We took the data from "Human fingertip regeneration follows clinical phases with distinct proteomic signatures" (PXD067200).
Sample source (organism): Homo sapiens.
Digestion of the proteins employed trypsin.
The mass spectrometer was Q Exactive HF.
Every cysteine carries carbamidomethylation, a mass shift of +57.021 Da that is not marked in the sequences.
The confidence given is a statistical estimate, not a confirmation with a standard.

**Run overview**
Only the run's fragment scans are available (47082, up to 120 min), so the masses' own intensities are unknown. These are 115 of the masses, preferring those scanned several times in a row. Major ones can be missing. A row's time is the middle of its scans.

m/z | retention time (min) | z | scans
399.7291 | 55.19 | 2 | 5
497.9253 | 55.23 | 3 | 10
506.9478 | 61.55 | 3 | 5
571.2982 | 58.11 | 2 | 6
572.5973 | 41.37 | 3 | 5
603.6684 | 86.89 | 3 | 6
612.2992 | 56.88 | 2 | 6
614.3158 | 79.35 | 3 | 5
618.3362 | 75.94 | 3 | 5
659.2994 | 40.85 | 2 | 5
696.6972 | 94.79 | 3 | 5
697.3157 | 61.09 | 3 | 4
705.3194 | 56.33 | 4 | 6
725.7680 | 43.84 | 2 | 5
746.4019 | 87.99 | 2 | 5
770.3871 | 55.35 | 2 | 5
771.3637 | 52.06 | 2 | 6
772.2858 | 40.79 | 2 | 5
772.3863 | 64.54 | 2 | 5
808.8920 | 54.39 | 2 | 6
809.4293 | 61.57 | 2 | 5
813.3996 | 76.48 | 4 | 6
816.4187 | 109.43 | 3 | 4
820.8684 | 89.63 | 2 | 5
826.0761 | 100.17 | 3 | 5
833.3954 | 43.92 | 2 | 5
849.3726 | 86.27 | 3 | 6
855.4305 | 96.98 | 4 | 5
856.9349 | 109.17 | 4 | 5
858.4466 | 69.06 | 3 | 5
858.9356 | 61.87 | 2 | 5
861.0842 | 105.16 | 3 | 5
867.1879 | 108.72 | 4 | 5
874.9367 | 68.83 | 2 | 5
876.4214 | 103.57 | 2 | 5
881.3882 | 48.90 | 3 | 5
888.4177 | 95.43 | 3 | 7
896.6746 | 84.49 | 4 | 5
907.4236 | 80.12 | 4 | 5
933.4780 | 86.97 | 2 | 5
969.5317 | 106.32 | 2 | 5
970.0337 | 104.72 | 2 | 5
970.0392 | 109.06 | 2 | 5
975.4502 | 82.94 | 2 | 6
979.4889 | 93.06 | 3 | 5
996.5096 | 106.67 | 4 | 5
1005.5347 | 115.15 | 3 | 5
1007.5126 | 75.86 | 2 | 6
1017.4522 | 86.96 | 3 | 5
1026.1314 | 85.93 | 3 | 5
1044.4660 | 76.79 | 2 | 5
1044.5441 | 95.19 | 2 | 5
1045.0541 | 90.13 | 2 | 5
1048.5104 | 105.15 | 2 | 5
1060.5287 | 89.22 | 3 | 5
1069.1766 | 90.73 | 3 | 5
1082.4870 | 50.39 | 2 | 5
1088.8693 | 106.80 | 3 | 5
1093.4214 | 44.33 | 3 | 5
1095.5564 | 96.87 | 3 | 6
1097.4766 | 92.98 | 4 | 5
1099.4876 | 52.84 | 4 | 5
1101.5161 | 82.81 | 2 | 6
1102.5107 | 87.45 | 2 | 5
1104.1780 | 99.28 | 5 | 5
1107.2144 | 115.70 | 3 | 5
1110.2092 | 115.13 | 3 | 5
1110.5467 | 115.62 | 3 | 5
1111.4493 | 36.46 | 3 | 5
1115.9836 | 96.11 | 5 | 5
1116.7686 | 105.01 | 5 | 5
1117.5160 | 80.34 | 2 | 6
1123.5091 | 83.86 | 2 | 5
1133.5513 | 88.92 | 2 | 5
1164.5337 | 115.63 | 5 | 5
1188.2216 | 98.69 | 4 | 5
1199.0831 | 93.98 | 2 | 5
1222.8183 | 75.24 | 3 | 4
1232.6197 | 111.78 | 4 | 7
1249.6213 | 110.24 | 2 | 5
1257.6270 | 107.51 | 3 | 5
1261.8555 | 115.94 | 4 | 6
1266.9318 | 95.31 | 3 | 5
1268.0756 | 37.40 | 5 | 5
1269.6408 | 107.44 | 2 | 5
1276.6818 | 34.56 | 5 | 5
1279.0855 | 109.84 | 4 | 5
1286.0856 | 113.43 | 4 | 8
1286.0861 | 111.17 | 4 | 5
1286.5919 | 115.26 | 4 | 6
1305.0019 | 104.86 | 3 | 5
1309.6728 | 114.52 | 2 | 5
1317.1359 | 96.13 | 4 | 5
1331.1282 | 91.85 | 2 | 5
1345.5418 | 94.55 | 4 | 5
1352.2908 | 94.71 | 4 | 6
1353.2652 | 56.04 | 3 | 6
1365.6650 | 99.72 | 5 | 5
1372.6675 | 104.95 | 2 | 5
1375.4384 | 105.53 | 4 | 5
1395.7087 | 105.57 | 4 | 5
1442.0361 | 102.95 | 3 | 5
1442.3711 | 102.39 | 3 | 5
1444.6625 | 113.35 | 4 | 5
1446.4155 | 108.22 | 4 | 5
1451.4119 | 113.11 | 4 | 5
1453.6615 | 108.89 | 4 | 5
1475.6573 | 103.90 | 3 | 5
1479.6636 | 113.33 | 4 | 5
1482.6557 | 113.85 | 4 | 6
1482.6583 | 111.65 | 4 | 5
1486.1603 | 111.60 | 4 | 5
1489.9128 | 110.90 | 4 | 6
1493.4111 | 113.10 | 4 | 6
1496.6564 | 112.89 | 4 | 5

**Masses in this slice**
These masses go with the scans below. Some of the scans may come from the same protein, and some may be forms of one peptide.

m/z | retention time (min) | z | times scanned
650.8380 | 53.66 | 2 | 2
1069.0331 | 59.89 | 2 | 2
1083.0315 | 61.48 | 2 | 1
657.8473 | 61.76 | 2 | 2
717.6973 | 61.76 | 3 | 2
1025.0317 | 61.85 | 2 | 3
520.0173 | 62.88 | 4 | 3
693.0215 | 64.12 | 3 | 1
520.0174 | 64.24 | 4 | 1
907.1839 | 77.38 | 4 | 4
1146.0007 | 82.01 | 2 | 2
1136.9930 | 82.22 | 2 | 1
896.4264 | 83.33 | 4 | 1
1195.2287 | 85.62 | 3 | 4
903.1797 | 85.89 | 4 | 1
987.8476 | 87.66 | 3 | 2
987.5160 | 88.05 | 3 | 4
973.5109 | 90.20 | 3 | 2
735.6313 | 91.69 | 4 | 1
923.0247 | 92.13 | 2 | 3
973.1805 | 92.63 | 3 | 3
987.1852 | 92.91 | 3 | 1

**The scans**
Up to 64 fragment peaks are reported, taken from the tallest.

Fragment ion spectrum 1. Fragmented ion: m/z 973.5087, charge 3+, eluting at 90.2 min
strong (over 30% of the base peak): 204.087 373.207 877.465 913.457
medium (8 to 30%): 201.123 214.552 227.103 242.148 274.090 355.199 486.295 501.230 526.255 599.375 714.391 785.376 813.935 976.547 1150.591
Fragment annotation: y3 373.21; y4 486.30; y5 599.38; y6 714.39; y7 877.47; y8 976.55; y10 1150.59; b5 501.23; y3-H2O 355.20; int. LS 201.12; int. PE 227.10
Candidates, best first:
1. AVDQSVLLMKPDAELSASSVYN[Deamidated]LLPEK: good

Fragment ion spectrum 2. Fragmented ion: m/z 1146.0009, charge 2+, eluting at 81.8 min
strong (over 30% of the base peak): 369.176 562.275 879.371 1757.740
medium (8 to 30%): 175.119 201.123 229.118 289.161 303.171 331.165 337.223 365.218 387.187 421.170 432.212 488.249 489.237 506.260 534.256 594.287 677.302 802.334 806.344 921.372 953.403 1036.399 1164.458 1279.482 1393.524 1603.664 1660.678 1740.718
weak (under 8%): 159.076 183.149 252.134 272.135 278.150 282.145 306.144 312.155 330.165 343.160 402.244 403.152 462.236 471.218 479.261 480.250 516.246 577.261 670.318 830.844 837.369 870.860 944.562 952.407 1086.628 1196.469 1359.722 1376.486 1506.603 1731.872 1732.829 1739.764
Fragment annotation: y1 175.12; y2 289.16; y3 402.24; y4 562.28; y5 677.30; y6 806.34; y7 921.37; y8 1036.40; y9 1164.46; y10 1279.48; y11 1393.52; y12 1506.60; y13 1603.66; y13++ 802.33; y14 1660.68; y14++ 830.84; y15 1757.74; y15++ 879.37; b2 229.12; b3 330.17; b4 387.19; b5 534.26; y2-NH3 272.14; y15-NH3 1740.72; y15-NH3++ 870.86; b3-H2O 312.16; b4-H2O 369.18; b5-H2O 516.25; b7-H2O 670.32; a2 201.12; a5 506.26; int. TG 159.08; int. PGP 252.13; int. TGF 306.14; int. LND 343.16; int. PGPL 365.22; int. LNDQ 471.22; int. PGPLN 479.26; int. PGPLND 594.29
Candidates, best first:
1. DLTGFPGPLNDQDN[Deamidated]EDCINR: firm

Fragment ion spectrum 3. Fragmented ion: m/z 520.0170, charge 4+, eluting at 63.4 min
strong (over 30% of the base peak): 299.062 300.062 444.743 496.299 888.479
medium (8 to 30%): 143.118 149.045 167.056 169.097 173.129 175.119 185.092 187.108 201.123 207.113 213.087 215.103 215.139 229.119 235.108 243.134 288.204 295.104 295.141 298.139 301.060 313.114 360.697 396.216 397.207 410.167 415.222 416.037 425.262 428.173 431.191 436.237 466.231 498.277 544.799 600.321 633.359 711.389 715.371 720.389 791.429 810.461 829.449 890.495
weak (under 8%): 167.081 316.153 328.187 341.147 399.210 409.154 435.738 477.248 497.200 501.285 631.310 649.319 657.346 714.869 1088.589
Fragment annotation: y1 175.12; y2 288.20; y3 425.26; y4 496.30; y5 633.36; y6 720.39; y6++ 360.70; y7 791.43; y7++ 396.22; y8 888.48; y8++ 444.74; y9++ 501.29; y10 1088.59; y10++ 544.80; y13++ 714.87; b2 215.10; b3 328.19; b4 415.22; b6 649.32; y8-H2O++ 435.74; y11-NH3++ 600.32; y12-H2O++ 657.35; b4-H2O 397.21; b6-H2O 631.31; a2 187.11; int. SP-H2O 167.08; int. PA 169.10; int. LS-CO 173.13; int. SP 185.09; int. LS 201.12; int. SF-CO 207.11; int. PS[Formyl] 213.09; int. DL 229.12; int. SF 235.11; int. DLS-H2O 298.14; int. DLS 316.15; int. PS[Formyl]Q 341.15; y13++ isotope 715.37
Candidates, best first:
1. VDLSFSPS[Formyl]QSLPASHAHLR: good

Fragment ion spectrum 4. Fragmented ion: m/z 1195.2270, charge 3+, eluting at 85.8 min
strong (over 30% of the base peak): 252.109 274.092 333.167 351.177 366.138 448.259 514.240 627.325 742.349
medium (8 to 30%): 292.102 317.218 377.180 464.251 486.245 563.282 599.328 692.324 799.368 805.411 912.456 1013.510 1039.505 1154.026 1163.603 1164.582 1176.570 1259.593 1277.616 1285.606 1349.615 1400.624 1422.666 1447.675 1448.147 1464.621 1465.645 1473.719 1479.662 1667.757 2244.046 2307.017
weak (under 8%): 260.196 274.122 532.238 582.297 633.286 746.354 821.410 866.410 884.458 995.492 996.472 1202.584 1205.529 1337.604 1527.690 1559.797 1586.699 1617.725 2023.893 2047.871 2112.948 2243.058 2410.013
Fragment annotation: y2 260.20; y3 317.22; y4 448.26; y5 563.28; y6 692.32; y7 805.41; y9 1039.51; y10 1202.58; y11 1349.62; y12 1464.62; y17 2023.89; y20 2307.02; y20++ 1154.03; b2 252.11; b3 351.18; b4 514.24; b5 627.33; b6 742.35; b7 799.37; b8 912.46; b9 1013.51; b10 1176.57; b11 1277.62; b13 1473.72; b18++ 996.47; y11-CH4SO 1285.61; y20-CH4SO 2243.06; b3-H2O 333.17; b9-H2O 995.49; b11-H2O 1259.59; b16-NH3++ 866.41; a4 486.25; a5 599.33; a8 884.46; int. NVY 377.18; y20-CH4SO isotope 2244.05
Candidates, best first:
1. HNVYIN[Deamidated]GITYTPVSSTNEKDM[Oxidation]YSFLEDMGLK: firm

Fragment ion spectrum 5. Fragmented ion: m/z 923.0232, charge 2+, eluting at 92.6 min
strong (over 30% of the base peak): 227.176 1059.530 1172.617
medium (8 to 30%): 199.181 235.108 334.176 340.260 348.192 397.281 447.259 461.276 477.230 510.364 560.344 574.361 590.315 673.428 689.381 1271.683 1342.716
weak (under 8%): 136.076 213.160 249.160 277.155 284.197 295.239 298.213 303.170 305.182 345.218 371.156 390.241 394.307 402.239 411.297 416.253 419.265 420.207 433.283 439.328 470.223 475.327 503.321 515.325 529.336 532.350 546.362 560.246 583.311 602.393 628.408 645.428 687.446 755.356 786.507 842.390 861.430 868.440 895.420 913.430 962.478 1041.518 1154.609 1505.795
Fragment annotation: y3 305.18; y4 420.21; y5 477.23; y6 590.32; y7 689.38; y9 861.43; y10 962.48; y11 1059.53; y12 1172.62; y13 1271.68; y14 1342.72; y15 1505.80; b2 227.18; b3 340.26; b4 503.32; b5 574.36; b6 673.43; b7 786.51; y11-H2O 1041.52; y12-H2O 1154.61; a2 199.18; a4 475.33; a5 546.36; a6 645.43; int. VL 213.16; int. YA 235.11; int. IY-CO 249.16; int. IY 277.16; int. AVL 284.20; int. YAV 334.18; int. IYA 348.19; int. PTGD 371.16; int. LIY 390.24; int. IYAV 447.26; int. LIYA 461.28; int. PTGDV 470.22; int. PTGDVI 583.31; immonium Y 136.08
Candidates, best first:
1. LLIYAVLPTGDVIGDSAK: firm

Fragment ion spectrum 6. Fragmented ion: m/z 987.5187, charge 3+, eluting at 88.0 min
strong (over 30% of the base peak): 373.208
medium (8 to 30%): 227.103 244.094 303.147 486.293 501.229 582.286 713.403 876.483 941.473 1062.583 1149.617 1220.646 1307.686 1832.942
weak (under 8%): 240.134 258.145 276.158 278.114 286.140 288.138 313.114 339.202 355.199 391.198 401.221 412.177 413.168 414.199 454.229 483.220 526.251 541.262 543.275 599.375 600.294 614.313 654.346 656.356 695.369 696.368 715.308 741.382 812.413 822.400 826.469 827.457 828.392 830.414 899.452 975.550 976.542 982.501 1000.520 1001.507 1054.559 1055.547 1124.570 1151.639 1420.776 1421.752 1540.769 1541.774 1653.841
Compared with scan 1, this peptide measures about 42.03 Da heavier. The peaks in common include scan 1's b5, y3, y4 and y5.
Fragment annotation: y2 276.16; y3 373.21; y4 486.29; y5 599.38; y7 876.48; y8 975.55; y9 1062.58; y10 1149.62; y11 1220.65; y12 1307.69; y12++ 654.35; y13 1420.78; y17 1832.94; b3 286.14; b4 414.20; b5 501.23; b6 600.29; b8 826.47; b14 1540.77; b15 1653.84; b21++ 1124.57; y3-H2O 355.20; b5-H2O 483.22; b6-H2O 582.29; b7-H2O 695.37; b18-NH3++ 941.47; a3 258.15; int. PE 227.10; int. DQ 244.09; int. YN 278.11; int. MK[Carbamyl] 303.15; int. YNL 391.20; int. PDAE 413.17; int. PDAEL 526.25; b14 isotope 1541.77
Candidates, best first:
1. AVDQSVLLMK[Carbamyl]PDAELSASSVYNLLPEK: good

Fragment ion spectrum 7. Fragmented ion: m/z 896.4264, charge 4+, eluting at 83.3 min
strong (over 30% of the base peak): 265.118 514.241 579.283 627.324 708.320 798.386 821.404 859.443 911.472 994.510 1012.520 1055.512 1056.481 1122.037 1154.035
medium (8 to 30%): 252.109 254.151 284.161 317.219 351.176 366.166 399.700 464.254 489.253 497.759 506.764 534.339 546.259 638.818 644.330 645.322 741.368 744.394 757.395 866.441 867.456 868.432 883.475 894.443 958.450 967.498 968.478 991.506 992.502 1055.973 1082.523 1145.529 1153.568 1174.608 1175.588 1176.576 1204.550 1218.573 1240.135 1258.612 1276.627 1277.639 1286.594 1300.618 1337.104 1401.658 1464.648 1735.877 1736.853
Compared with scan 4, the neutral mass is about 0.98 Da lighter. The peaks in common include that scan's b2, b3, b4, b5, y3, y12 and y20++. Shifted by that mass: scan 4's b6 to 741.37, b7 to 798.39, b8 to 911.47, b9 to 1012.52, b10 to 1175.59.
Fragment annotation: y3 317.22; y4 464.25; y5 579.28; y6 708.32; y7 821.40; y8 968.48; y9 1055.51; y10 1218.57; y12 1464.65; y18++ 1055.97; y20++ 1154.04; y21++ 1204.55; b2 252.11; b3 351.18; b4 514.24; b5 627.32; b6 741.37; b7 798.39; b7++ 399.70; b8 911.47; b9 1012.52; b9++ 506.76; b10 1175.59; b11 1276.63; b11++ 638.82; y9-CH4SO 991.51; y20-CH4SO++ 1122.04; y20-NH3++ 1145.53; b8-NH3 894.44; b9-H2O 994.51; b9-H2O++ 497.76; b11-H2O 1258.61; a8 883.48; int. TY 265.12; int. PVS 284.16; int. TYT 366.17; y9-CH4SO isotope 992.50; y18++ isotope 1056.48; b11 isotope 1277.64
Candidates, best first:
1. HNVYINGITYTPVSSTNEKDMYSFLEDM[Oxidation]GLK: firm

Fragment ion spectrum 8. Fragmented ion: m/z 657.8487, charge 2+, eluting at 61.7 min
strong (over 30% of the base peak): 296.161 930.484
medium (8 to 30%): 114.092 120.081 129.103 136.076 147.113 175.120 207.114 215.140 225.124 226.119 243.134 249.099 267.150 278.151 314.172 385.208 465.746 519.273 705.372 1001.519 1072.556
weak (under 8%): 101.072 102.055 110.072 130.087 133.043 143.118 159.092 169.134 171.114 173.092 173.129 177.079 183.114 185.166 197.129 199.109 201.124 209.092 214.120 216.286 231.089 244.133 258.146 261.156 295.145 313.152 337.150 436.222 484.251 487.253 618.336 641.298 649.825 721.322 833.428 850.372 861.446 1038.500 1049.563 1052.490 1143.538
Fragment annotation: y1 175.12; y4 519.27; y5 618.34; y6 705.37; y7 833.43; y8 930.48; y8++ 465.75; y9 1001.52; y10 1072.56; b2 243.13; b3 314.17; b4 385.21; b2-H2O 225.12; b3-H2O 296.16; a1 114.09; a2 215.14; int. TA 173.09; int. PQ 226.12; int. PQS 313.15; immonium Q 101.07; immonium C(cam) 133.04
Candidates, best first:
1. [Acetyl]-VTAAPQSVCALR: good

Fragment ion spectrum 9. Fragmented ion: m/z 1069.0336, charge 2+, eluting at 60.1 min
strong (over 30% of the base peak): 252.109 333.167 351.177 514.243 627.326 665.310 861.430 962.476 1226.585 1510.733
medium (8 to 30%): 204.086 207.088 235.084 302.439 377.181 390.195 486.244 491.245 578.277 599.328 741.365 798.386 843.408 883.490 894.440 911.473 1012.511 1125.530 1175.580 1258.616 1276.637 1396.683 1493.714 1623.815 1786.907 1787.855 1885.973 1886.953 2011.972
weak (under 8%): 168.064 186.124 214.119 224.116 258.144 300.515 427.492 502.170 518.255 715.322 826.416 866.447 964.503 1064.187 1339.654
Against scan 7, the neutral mass is about 1445.62 Da lighter. Recurring here: that scan's b4, b5, b6, b7, b8, b9, b10 and b11.
Fragment annotation: y3 390.20; y4 491.25; y5 578.28; y6 665.31; y8 861.43; y9 962.48; y10 1125.53; y11 1226.59; y12 1339.65; y13 1396.68; y14 1510.73; y15 1623.82; y16 1786.91; y17 1885.97; b2 252.11; b3 351.18; b4 514.24; b5 627.33; b6 741.37; b7 798.39; b8 911.47; b9 1012.51; b10 1175.58; b11 1276.64; y2-H2O 258.14; y8-H2O 843.41; y14-NH3 1493.71; b2-NH3 235.08; b3-H2O 333.17; b8-NH3 894.44; b11-H2O 1258.62; a2 224.12; a4 486.24; a5 599.33; int. NV-CO 186.12; int. NV 214.12; int. NVY 377.18
Candidates, best first:
1. HNVYINGITYTPVSSTNEK: firm

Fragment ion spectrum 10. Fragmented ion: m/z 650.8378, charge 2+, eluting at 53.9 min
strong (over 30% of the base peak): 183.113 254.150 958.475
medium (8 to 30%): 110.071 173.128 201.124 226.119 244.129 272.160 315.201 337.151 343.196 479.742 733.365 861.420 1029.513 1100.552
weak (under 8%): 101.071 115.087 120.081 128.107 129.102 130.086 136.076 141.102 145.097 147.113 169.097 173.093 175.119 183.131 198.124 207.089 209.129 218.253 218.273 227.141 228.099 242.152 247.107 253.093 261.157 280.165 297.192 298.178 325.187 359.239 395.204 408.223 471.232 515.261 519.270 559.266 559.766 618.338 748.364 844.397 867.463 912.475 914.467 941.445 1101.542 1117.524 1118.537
Compared with scan 8, this peptide measures about 14.02 Da lighter. Recurring here: that scan's y1, y4 and y5.
Fragment annotation: y1 175.12; y3 359.24; y4 519.27; y5 618.34; y6 733.37; y7 861.42; y8 958.48; y8++ 479.74; y9 1029.51; y9++ 515.26; y10 1100.55; b2 201.12; b3 272.16; b4 343.20; y7-NH3 844.40; y8-NH3 941.45; y8-NH3++ 471.23; b2-H2O 183.11; b3-H2O 254.15; b4-H2O 325.19; a2 173.13; a4 315.20; int. AP-CO 141.10; int. TA-CO 145.10; int. AP 169.10; int. TA 173.09; int. PQ-CO 198.12; int. PQ 226.12; int. TAA 244.13; immonium Q 101.07
Candidates, best first:
1. VTAAPQS[Formyl]VCALR: good

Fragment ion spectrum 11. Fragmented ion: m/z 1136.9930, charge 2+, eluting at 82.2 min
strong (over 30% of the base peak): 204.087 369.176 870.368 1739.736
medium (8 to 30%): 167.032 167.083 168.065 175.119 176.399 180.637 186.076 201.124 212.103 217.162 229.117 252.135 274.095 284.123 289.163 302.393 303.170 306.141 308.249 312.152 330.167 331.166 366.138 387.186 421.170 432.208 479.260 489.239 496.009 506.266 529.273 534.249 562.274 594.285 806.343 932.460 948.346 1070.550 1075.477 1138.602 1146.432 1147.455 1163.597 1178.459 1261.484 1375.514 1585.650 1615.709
Fragment annotation: y1 175.12; y2 289.16; y4 562.27; y6 806.34; y9 1146.43; y10 1261.48; y11 1375.51; y13 1585.65; y15 1739.74; y15++ 870.37; b2 229.12; b3 330.17; b4 387.19; b5 534.25; b3-H2O 312.15; b4-H2O 369.18; a2 201.12; int. PGP 252.14; int. TGF 306.14; int. PGPLN 479.26; int. PGPLND 594.29
Candidates, best first:
1. DLTGFPGPLNDQDN[Ammonia-loss]EDCINR: tentative
2. DLTGFPGPLNDQ[Ammonia-loss]DNEDCINR: speculative
The site of the modification is ambiguous.

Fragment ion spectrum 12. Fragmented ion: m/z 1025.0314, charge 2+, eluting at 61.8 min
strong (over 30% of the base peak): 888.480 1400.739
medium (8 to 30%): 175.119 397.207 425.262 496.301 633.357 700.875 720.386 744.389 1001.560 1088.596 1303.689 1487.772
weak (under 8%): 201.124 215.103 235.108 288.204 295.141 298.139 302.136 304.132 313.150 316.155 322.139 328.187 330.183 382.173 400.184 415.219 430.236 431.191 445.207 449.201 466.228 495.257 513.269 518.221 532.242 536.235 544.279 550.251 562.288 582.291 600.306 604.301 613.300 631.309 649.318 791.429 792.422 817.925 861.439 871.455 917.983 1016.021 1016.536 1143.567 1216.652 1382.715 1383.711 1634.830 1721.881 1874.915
Relative to scan 3, this peptide measures about 27.99 Da lighter. Shared peaks include that scan's y2, y3, y4, y5, y6, y7, y8 and y10. Moved by the same mass, divided by the ion's charge: scan 3's y13++ to 700.88.
Fragment annotation: y1 175.12; y2 288.20; y3 425.26; y4 496.30; y5 633.36; y6 720.39; y7 791.43; y8 888.48; y9 1001.56; y10 1088.60; y11 1216.65; y12 1303.69; y13 1400.74; y13++ 700.88; y14 1487.77; y14++ 744.39; y15 1634.83; y15++ 817.93; y16 1721.88; y16++ 861.44; y17++ 917.98; b2 215.10; b3 328.19; b4 415.22; b5 562.29; b6 649.32; y8-NH3 871.46; y13-H2O 1382.72; y13-NH3 1383.71; b4-H2O 397.21; b5-H2O 544.28; b6-H2O 631.31; b11-H2O 1143.57; precursor-H2O++ 1016.02; int. LS 201.12; int. SF 235.11; int. PSQ-H2O 295.14; int. PSQ 313.15; int. SFS 322.14; int. SPSQ 400.18; int. PSQSL 513.27
Candidates, best first:
1. VDLSFSPSQSLPASHAHLR: firm

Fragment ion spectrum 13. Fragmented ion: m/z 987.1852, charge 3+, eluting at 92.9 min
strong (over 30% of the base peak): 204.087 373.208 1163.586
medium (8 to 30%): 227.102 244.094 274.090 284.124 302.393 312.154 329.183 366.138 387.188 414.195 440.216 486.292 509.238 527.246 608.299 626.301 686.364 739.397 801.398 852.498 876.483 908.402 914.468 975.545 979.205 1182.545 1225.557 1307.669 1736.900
Fragment annotation: y3 373.21; y4 486.29; y7 876.48; y8 975.55; y12 1307.67; b3 312.15; b4 440.22; b5 527.25; b7 739.40; b8 852.50; b5-H2O 509.24; b6-H2O 608.30; int. PE 227.10; int. DQ 244.09; int. PDA 284.12
Candidates, best first:
1. [Delta:H(2)C(2)]-AVDQSVLLM[Oxidation]KPDAELSASSVYNLLPEK: tentative

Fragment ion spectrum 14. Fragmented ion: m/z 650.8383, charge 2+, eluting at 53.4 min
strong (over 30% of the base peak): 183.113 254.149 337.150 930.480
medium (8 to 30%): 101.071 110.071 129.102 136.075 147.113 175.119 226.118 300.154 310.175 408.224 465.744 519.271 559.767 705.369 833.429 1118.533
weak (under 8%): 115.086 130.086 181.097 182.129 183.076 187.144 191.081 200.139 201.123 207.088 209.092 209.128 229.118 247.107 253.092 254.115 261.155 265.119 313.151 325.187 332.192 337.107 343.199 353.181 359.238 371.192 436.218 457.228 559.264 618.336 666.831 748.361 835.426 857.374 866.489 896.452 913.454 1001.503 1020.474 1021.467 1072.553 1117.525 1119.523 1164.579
Same precursor as scan 10. A modification may sit on another residue here, which would move the fragments between the two sites. Shared peaks include scan 10's y1, y3, y4 and y5.
Fragment annotation: y1 175.12; y3 359.24; y4 519.27; y5 618.34; y6 705.37; y7 833.43; y8 930.48; y8++ 465.74; y10 1072.55; b2 229.12; b3 300.15; b4 371.19; y8-NH3 913.45; y8-NH3++ 457.23; b4-H2O 353.18; a2 201.12; a4 343.20; int. PQS 313.15; immonium Q 101.07
Candidates, best first:
1. [Formyl]-VTAAPQSVCALR: tentative
2. VT[Formyl]AAPQSVCALR: speculative
The site of the modification is ambiguous.

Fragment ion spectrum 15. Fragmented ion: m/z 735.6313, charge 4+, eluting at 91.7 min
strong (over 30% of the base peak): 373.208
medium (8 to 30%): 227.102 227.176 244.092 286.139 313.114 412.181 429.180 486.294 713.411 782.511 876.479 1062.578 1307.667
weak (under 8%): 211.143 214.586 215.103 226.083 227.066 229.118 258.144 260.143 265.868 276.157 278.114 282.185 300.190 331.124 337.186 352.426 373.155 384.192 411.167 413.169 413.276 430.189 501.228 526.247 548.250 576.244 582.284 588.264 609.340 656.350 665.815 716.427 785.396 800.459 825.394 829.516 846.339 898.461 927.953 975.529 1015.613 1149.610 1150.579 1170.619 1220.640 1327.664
Compared with scan 1, this peptide measures about 20.99 Da heavier. Recurring here: that scan's b5, y3 and y4.
Fragment annotation: y2 276.16; y3 373.21; y4 486.29; y5++ 300.19; y6 713.41; y7 876.48; y9 1062.58; y10 1149.61; y11 1220.64; y12 1307.67; y17++ 927.95; y21++ 1170.62; y24++ 1327.66; b3 286.14; b5 501.23; b6-H2O 582.28; a3 258.14; int. LP 211.14; int. VD 215.10; int. PE 227.10; int. LL 227.18; int. DQ 244.09; int. MK 260.14; int. YN 278.11; int. DQS-H2O 313.11; int. DQS 331.12; int. SVLL 413.28; int. VDQS 430.19
Candidates, best first:
1. AVDQSVLLMKPDAELSASSVYNLLPEK, carrying a sodium ion in place of a proton (+21.982 Da) at an undetermined site: good

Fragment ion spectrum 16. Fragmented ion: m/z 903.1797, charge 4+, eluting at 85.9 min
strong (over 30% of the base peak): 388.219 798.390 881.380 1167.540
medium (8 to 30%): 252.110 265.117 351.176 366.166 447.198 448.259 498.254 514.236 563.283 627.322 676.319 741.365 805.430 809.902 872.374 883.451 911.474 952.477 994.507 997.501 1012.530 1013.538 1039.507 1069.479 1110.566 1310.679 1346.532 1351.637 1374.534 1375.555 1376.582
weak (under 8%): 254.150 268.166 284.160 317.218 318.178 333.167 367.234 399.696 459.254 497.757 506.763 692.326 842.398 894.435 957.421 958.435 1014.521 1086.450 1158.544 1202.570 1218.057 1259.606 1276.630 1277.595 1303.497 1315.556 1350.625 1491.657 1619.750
Fragment annotation: none made
Candidates, best first: unidentified

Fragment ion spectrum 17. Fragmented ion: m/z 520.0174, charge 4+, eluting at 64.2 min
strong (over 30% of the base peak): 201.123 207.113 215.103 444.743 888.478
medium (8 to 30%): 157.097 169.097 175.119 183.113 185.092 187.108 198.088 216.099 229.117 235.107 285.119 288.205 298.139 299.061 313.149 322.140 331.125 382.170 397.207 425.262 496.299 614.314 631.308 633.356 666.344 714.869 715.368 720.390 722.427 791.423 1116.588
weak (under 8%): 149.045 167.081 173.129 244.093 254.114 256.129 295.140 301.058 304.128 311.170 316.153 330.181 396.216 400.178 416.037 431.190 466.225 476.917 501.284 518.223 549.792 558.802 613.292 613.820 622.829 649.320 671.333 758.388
The same precursor as scan 3. A modification may sit on another residue here, which would move the fragments between the two sites. Shared peaks include scan 3's y5, y6, y7, y7++, y8, y8++, y9++ and y13++.
Fragment annotation: y1 175.12; y2 288.21; y3 425.26; y4 496.30; y5 633.36; y6 720.39; y7 791.42; y7++ 396.22; y8 888.48; y8++ 444.74; y9++ 501.28; y10 1116.59; y10++ 558.80; y11++ 622.83; y12++ 666.34; y13++ 714.87; y13+++ 476.92; y14++ 758.39; b2 215.10; b6 649.32; y10-H2O++ 549.79; y11-H2O++ 613.82; y11-NH3++ 614.31; b4-H2O 397.21; b6-H2O 631.31; a2 187.11; int. SP-CO 157.10; int. SP-H2O 167.08; int. PA 169.10; int. LS-CO 173.13; int. LS-H2O 183.11; int. SP 185.09; int. SQ-H2O 198.09; int. LS 201.12; int. SF-CO 207.11; int. SQ 216.10; int. DL 229.12; int. SF 235.11; int. QS[Formyl] 244.09; int. PAS 256.13; int. PSQ-H2O 295.14; int. DLS-H2O 298.14; int. SFS-H2O 304.13; int. PSQ 313.15; int. DLS 316.15; int. SFS 322.14; int. SQS[Formyl] 331.13; y13++ isotope 715.37
Candidates, best first:
1. VDLSFSPSQS[Formyl]LPASHAHLR: good

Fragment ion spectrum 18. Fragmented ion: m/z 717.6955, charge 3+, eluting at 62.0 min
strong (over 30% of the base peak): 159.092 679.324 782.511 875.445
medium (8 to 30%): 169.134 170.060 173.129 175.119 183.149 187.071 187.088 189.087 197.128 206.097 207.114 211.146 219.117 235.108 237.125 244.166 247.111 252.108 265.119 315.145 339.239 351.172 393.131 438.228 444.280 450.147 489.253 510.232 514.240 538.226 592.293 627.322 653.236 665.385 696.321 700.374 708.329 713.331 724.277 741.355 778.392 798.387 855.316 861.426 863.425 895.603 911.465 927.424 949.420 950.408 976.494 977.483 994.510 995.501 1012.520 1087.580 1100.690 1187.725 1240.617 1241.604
Compared with scan 9, this peptide measures about 14.01 Da heavier. Recurring here: scan 9's b2, b3, b4, b5, b7, b8 and b9. Shifted by that mass: scan 9's y5 to 592.29, y6 to 679.32, y8 to 875.45, y9 to 976.49.
Fragment annotation: y5 592.29; y6 679.32; y7 778.39; y8 875.45; y8++ 438.23; y9 976.49; b2 252.11; b3 351.17; b4 514.24; b5 627.32; b7 798.39; b8 911.47; b9 1012.52; b9-H2O 994.51; b9-NH3 995.50
Candidates, best first:
1. HNVYINGITYTPVSSTNE[Methyl]K: good

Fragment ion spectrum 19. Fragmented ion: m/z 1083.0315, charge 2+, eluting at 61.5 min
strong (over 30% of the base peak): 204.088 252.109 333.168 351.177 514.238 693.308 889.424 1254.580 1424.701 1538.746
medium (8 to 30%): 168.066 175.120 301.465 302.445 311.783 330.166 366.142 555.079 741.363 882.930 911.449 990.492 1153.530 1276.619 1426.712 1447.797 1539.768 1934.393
Fragment annotation: y6 693.31; y8 889.42; y9 990.49; y10 1153.53; y11 1254.58; y13 1424.70; y14 1538.75; b2 252.11; b3 351.18; b4 514.24; b6 741.36; b11 1276.62; b3-H2O 333.17
Candidates, best first:
1. HNVYINGITYTPVS[Formyl]STNEK: speculative
2. HNVYINGITYTPVSS[Formyl]TNEK: speculative
3. HNVYINGITYTPVSST[Formyl]NEK: speculative
The site of the modification is ambiguous.

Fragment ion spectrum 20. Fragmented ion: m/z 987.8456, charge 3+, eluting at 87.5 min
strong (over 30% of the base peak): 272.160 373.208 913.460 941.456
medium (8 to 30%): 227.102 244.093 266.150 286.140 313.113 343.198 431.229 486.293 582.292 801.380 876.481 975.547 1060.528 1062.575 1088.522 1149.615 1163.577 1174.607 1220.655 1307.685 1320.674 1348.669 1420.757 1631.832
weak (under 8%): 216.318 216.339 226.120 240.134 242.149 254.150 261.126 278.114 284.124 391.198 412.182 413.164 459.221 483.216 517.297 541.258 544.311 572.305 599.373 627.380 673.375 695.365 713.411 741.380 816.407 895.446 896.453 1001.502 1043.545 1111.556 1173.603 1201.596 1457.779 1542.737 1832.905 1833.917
Fragment annotation: y3 373.21; y4 486.29; y5 599.37; y6 713.41; y7 876.48; y8 975.55; y9 1062.58; y10 1149.62; y11 1220.66; y12 1307.69; y13 1420.76; y17 1832.91; b3 286.14; b5-H2O 483.22; b6-H2O 582.29; b7-H2O 695.37; b18-H2O++ 941.46; int. PE 227.10; int. DQ 244.09; int. K[Formyl]P 254.15; int. LM[Oxidation] 261.13; int. LSA 272.16; int. YN 278.11; int. PDA 284.12; int. YNL 391.20; int. PDAE 413.16; y17 isotope 1833.92
Candidates, best first:
1. AVDQSVLLM[Oxidation]K[Formyl]PDAELSASSVYNLLPEK: speculative
2. AVDQS[Formyl]VLLM[Oxidation]KPDAELSASSVYNLLPEK: speculative
The site of the modification is ambiguous.

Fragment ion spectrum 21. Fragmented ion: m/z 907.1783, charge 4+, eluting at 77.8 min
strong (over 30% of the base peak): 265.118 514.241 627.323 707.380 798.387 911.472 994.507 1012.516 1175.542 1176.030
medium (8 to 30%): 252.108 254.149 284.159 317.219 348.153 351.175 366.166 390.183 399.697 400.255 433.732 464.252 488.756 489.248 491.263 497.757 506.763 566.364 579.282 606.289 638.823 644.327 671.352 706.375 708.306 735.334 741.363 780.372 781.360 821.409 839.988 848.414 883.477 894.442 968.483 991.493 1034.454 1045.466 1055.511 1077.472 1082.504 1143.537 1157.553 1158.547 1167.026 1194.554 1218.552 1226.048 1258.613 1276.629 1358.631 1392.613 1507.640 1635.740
Fragment annotation: none made
Candidates, best first: no peptide assigned

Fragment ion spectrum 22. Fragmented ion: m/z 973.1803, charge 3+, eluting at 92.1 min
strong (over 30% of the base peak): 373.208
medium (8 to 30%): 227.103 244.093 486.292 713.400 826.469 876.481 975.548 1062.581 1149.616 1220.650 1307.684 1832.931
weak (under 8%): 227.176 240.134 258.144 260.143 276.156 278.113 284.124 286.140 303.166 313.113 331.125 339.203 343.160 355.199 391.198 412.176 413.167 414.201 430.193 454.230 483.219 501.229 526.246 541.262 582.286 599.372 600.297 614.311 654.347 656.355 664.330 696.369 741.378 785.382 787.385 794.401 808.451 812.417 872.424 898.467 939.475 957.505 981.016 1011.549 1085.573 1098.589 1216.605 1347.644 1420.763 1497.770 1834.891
Relative to scan 1, this peptide measures about 0.99 Da lighter. Recurring here: scan 1's b5, y3, y4 and y5. Shifted by that mass: scan 1's y7 to 876.48, y8 to 975.55, y10 to 1149.62.
Fragment annotation: y2 276.16; y3 373.21; y4 486.29; y5 599.37; y7 876.48; y8 975.55; y9 1062.58; y10 1149.62; y11 1220.65; y12 1307.68; y12++ 654.35; y13 1420.76; y17 1832.93; y18++ 981.02; b3 286.14; b4 414.20; b5 501.23; b6 600.30; b8 826.47; b9 957.51; b14 1497.77; b23++ 1216.61; y3-H2O 355.20; b5-H2O 483.22; b6-H2O 582.29; b8-H2O 808.45; a3 258.14; int. PE 227.10; int. LL 227.18; int. DQ 244.09; int. MK 260.14; int. YN 278.11; int. PDA 284.12; int. DQS-H2O 313.11; int. DQS 331.13; int. VDQ 343.16; int. YNL 391.20; int. PDAE 413.17; int. VDQS 430.19; int. PDAEL 526.25
Candidates, best first:
1. AVDQSVLLMKPDAELSASSVYNLLPEK: firm

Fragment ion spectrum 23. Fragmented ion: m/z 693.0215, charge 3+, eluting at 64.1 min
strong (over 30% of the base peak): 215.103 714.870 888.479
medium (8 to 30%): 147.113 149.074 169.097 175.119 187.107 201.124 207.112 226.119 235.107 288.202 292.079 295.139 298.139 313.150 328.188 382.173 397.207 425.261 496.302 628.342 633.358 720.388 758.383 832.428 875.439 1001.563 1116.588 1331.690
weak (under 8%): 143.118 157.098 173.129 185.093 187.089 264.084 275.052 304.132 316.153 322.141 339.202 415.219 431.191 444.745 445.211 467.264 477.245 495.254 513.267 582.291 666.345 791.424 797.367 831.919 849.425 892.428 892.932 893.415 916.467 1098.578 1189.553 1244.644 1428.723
The same neutral mass as scan 17, in a different charge state and at about the same time. The peaks in common include scan 17's y6, y7, y8, y8++, y10, y12++, y13++ and y14++.
Fragment annotation: y1 175.12; y2 288.20; y3 425.26; y4 496.30; y5 633.36; y6 720.39; y7 791.42; y8 888.48; y8++ 444.75; y9 1001.56; y10 1116.59; y11 1244.64; y12 1331.69; y12++ 666.35; y13 1428.72; y13++ 714.87; y14++ 758.38; y15++ 831.92; y16++ 875.44; b2 215.10; b3 328.19; b4 415.22; b11 1189.55; y10-H2O 1098.58; b4-H2O 397.21; a2 187.11; int. SP-CO 157.10; int. PA 169.10; int. LS-CO 173.13; int. SP 185.09; int. LS 201.12; int. SF-CO 207.11; int. SF 235.11; int. PSQ-H2O 295.14; int. SFS-H2O 304.13; int. PSQ 313.15; int. SFS 322.14; y15++ isotope 832.43
Candidates, best first:
1. VDLSFSPSQS[Formyl]LPASHAHLR: good

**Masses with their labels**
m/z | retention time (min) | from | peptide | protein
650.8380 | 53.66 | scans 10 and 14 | VTAAPQS[Formyl]VCALR | A2M
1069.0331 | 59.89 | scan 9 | HNVYINGITYTPVSSTNEK | A2M
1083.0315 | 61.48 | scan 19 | HNVYINGITYTPVS[Formyl]STNEK (site uncertain) | A2M
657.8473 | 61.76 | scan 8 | [Acetyl]-VTAAPQSVCALR | A2M
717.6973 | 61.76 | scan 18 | HNVYINGITYTPVSSTNE[Methyl]K | A2M
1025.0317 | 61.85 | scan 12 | VDLSFSPSQSLPASHAHLR | A2M
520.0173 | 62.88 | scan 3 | VDLSFSPS[Formyl]QSLPASHAHLR | A2M
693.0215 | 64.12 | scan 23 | VDLSFSPSQS[Formyl]LPASHAHLR | A2M
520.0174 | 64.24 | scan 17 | VDLSFSPSQS[Formyl]LPASHAHLR | A2M
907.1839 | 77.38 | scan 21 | unassigned | -
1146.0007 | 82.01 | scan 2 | DLTGFPGPLNDQDN[Deamidated]EDCINR | A2M
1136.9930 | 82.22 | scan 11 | DLTGFPGPLNDQDN[Ammonia-loss]EDCINR (only a guess) | A2M, if the peptide is right
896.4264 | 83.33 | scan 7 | HNVYINGITYTPVSSTNEKDMYSFLEDM[Oxidation]GLK | A2M
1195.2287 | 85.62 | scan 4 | HNVYIN[Deamidated]GITYTPVSSTNEKDM[Oxidation]YSFLEDMGLK | A2M
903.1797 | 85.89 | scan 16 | unassigned | -
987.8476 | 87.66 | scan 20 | AVDQSVLLM[Oxidation]K[Formyl]PDAELSASSVYNLLPEK (only a guess) | A2M, if the peptide is right
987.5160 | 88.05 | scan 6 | AVDQSVLLMK[Carbamyl]PDAELSASSVYNLLPEK | A2M
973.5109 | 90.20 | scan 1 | AVDQSVLLMKPDAELSASSVYN[Deamidated]LLPEK | A2M
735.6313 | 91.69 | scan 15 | AVDQSVLLMKPDAELSASSVYNLLPEK and a sodium ion in place of a proton (+21.982 Da), position not fixed by the fragments | A2M
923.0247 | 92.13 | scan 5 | LLIYAVLPTGDVIGDSAK | A2M
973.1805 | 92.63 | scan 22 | AVDQSVLLMKPDAELSASSVYNLLPEK | A2M
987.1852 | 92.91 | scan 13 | [Delta:H(2)C(2)]-AVDQSVLLM[Oxidation]KPDAELSASSVYNLLPEK (only a guess) | A2M, if the peptide is right

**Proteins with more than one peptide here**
- Scans 1, 2, 3, 4, 5, 6, 7, 8, 9, 10, 12, 14, 15, 17, 18, 19, 22 and 23: 7 peptides of Alpha-2-macroglobulin (A2M, P01023). These scans cover residues 540-557 and 568-676 of its 1474 residues. Scans 11, 13 and 20 may belong here too.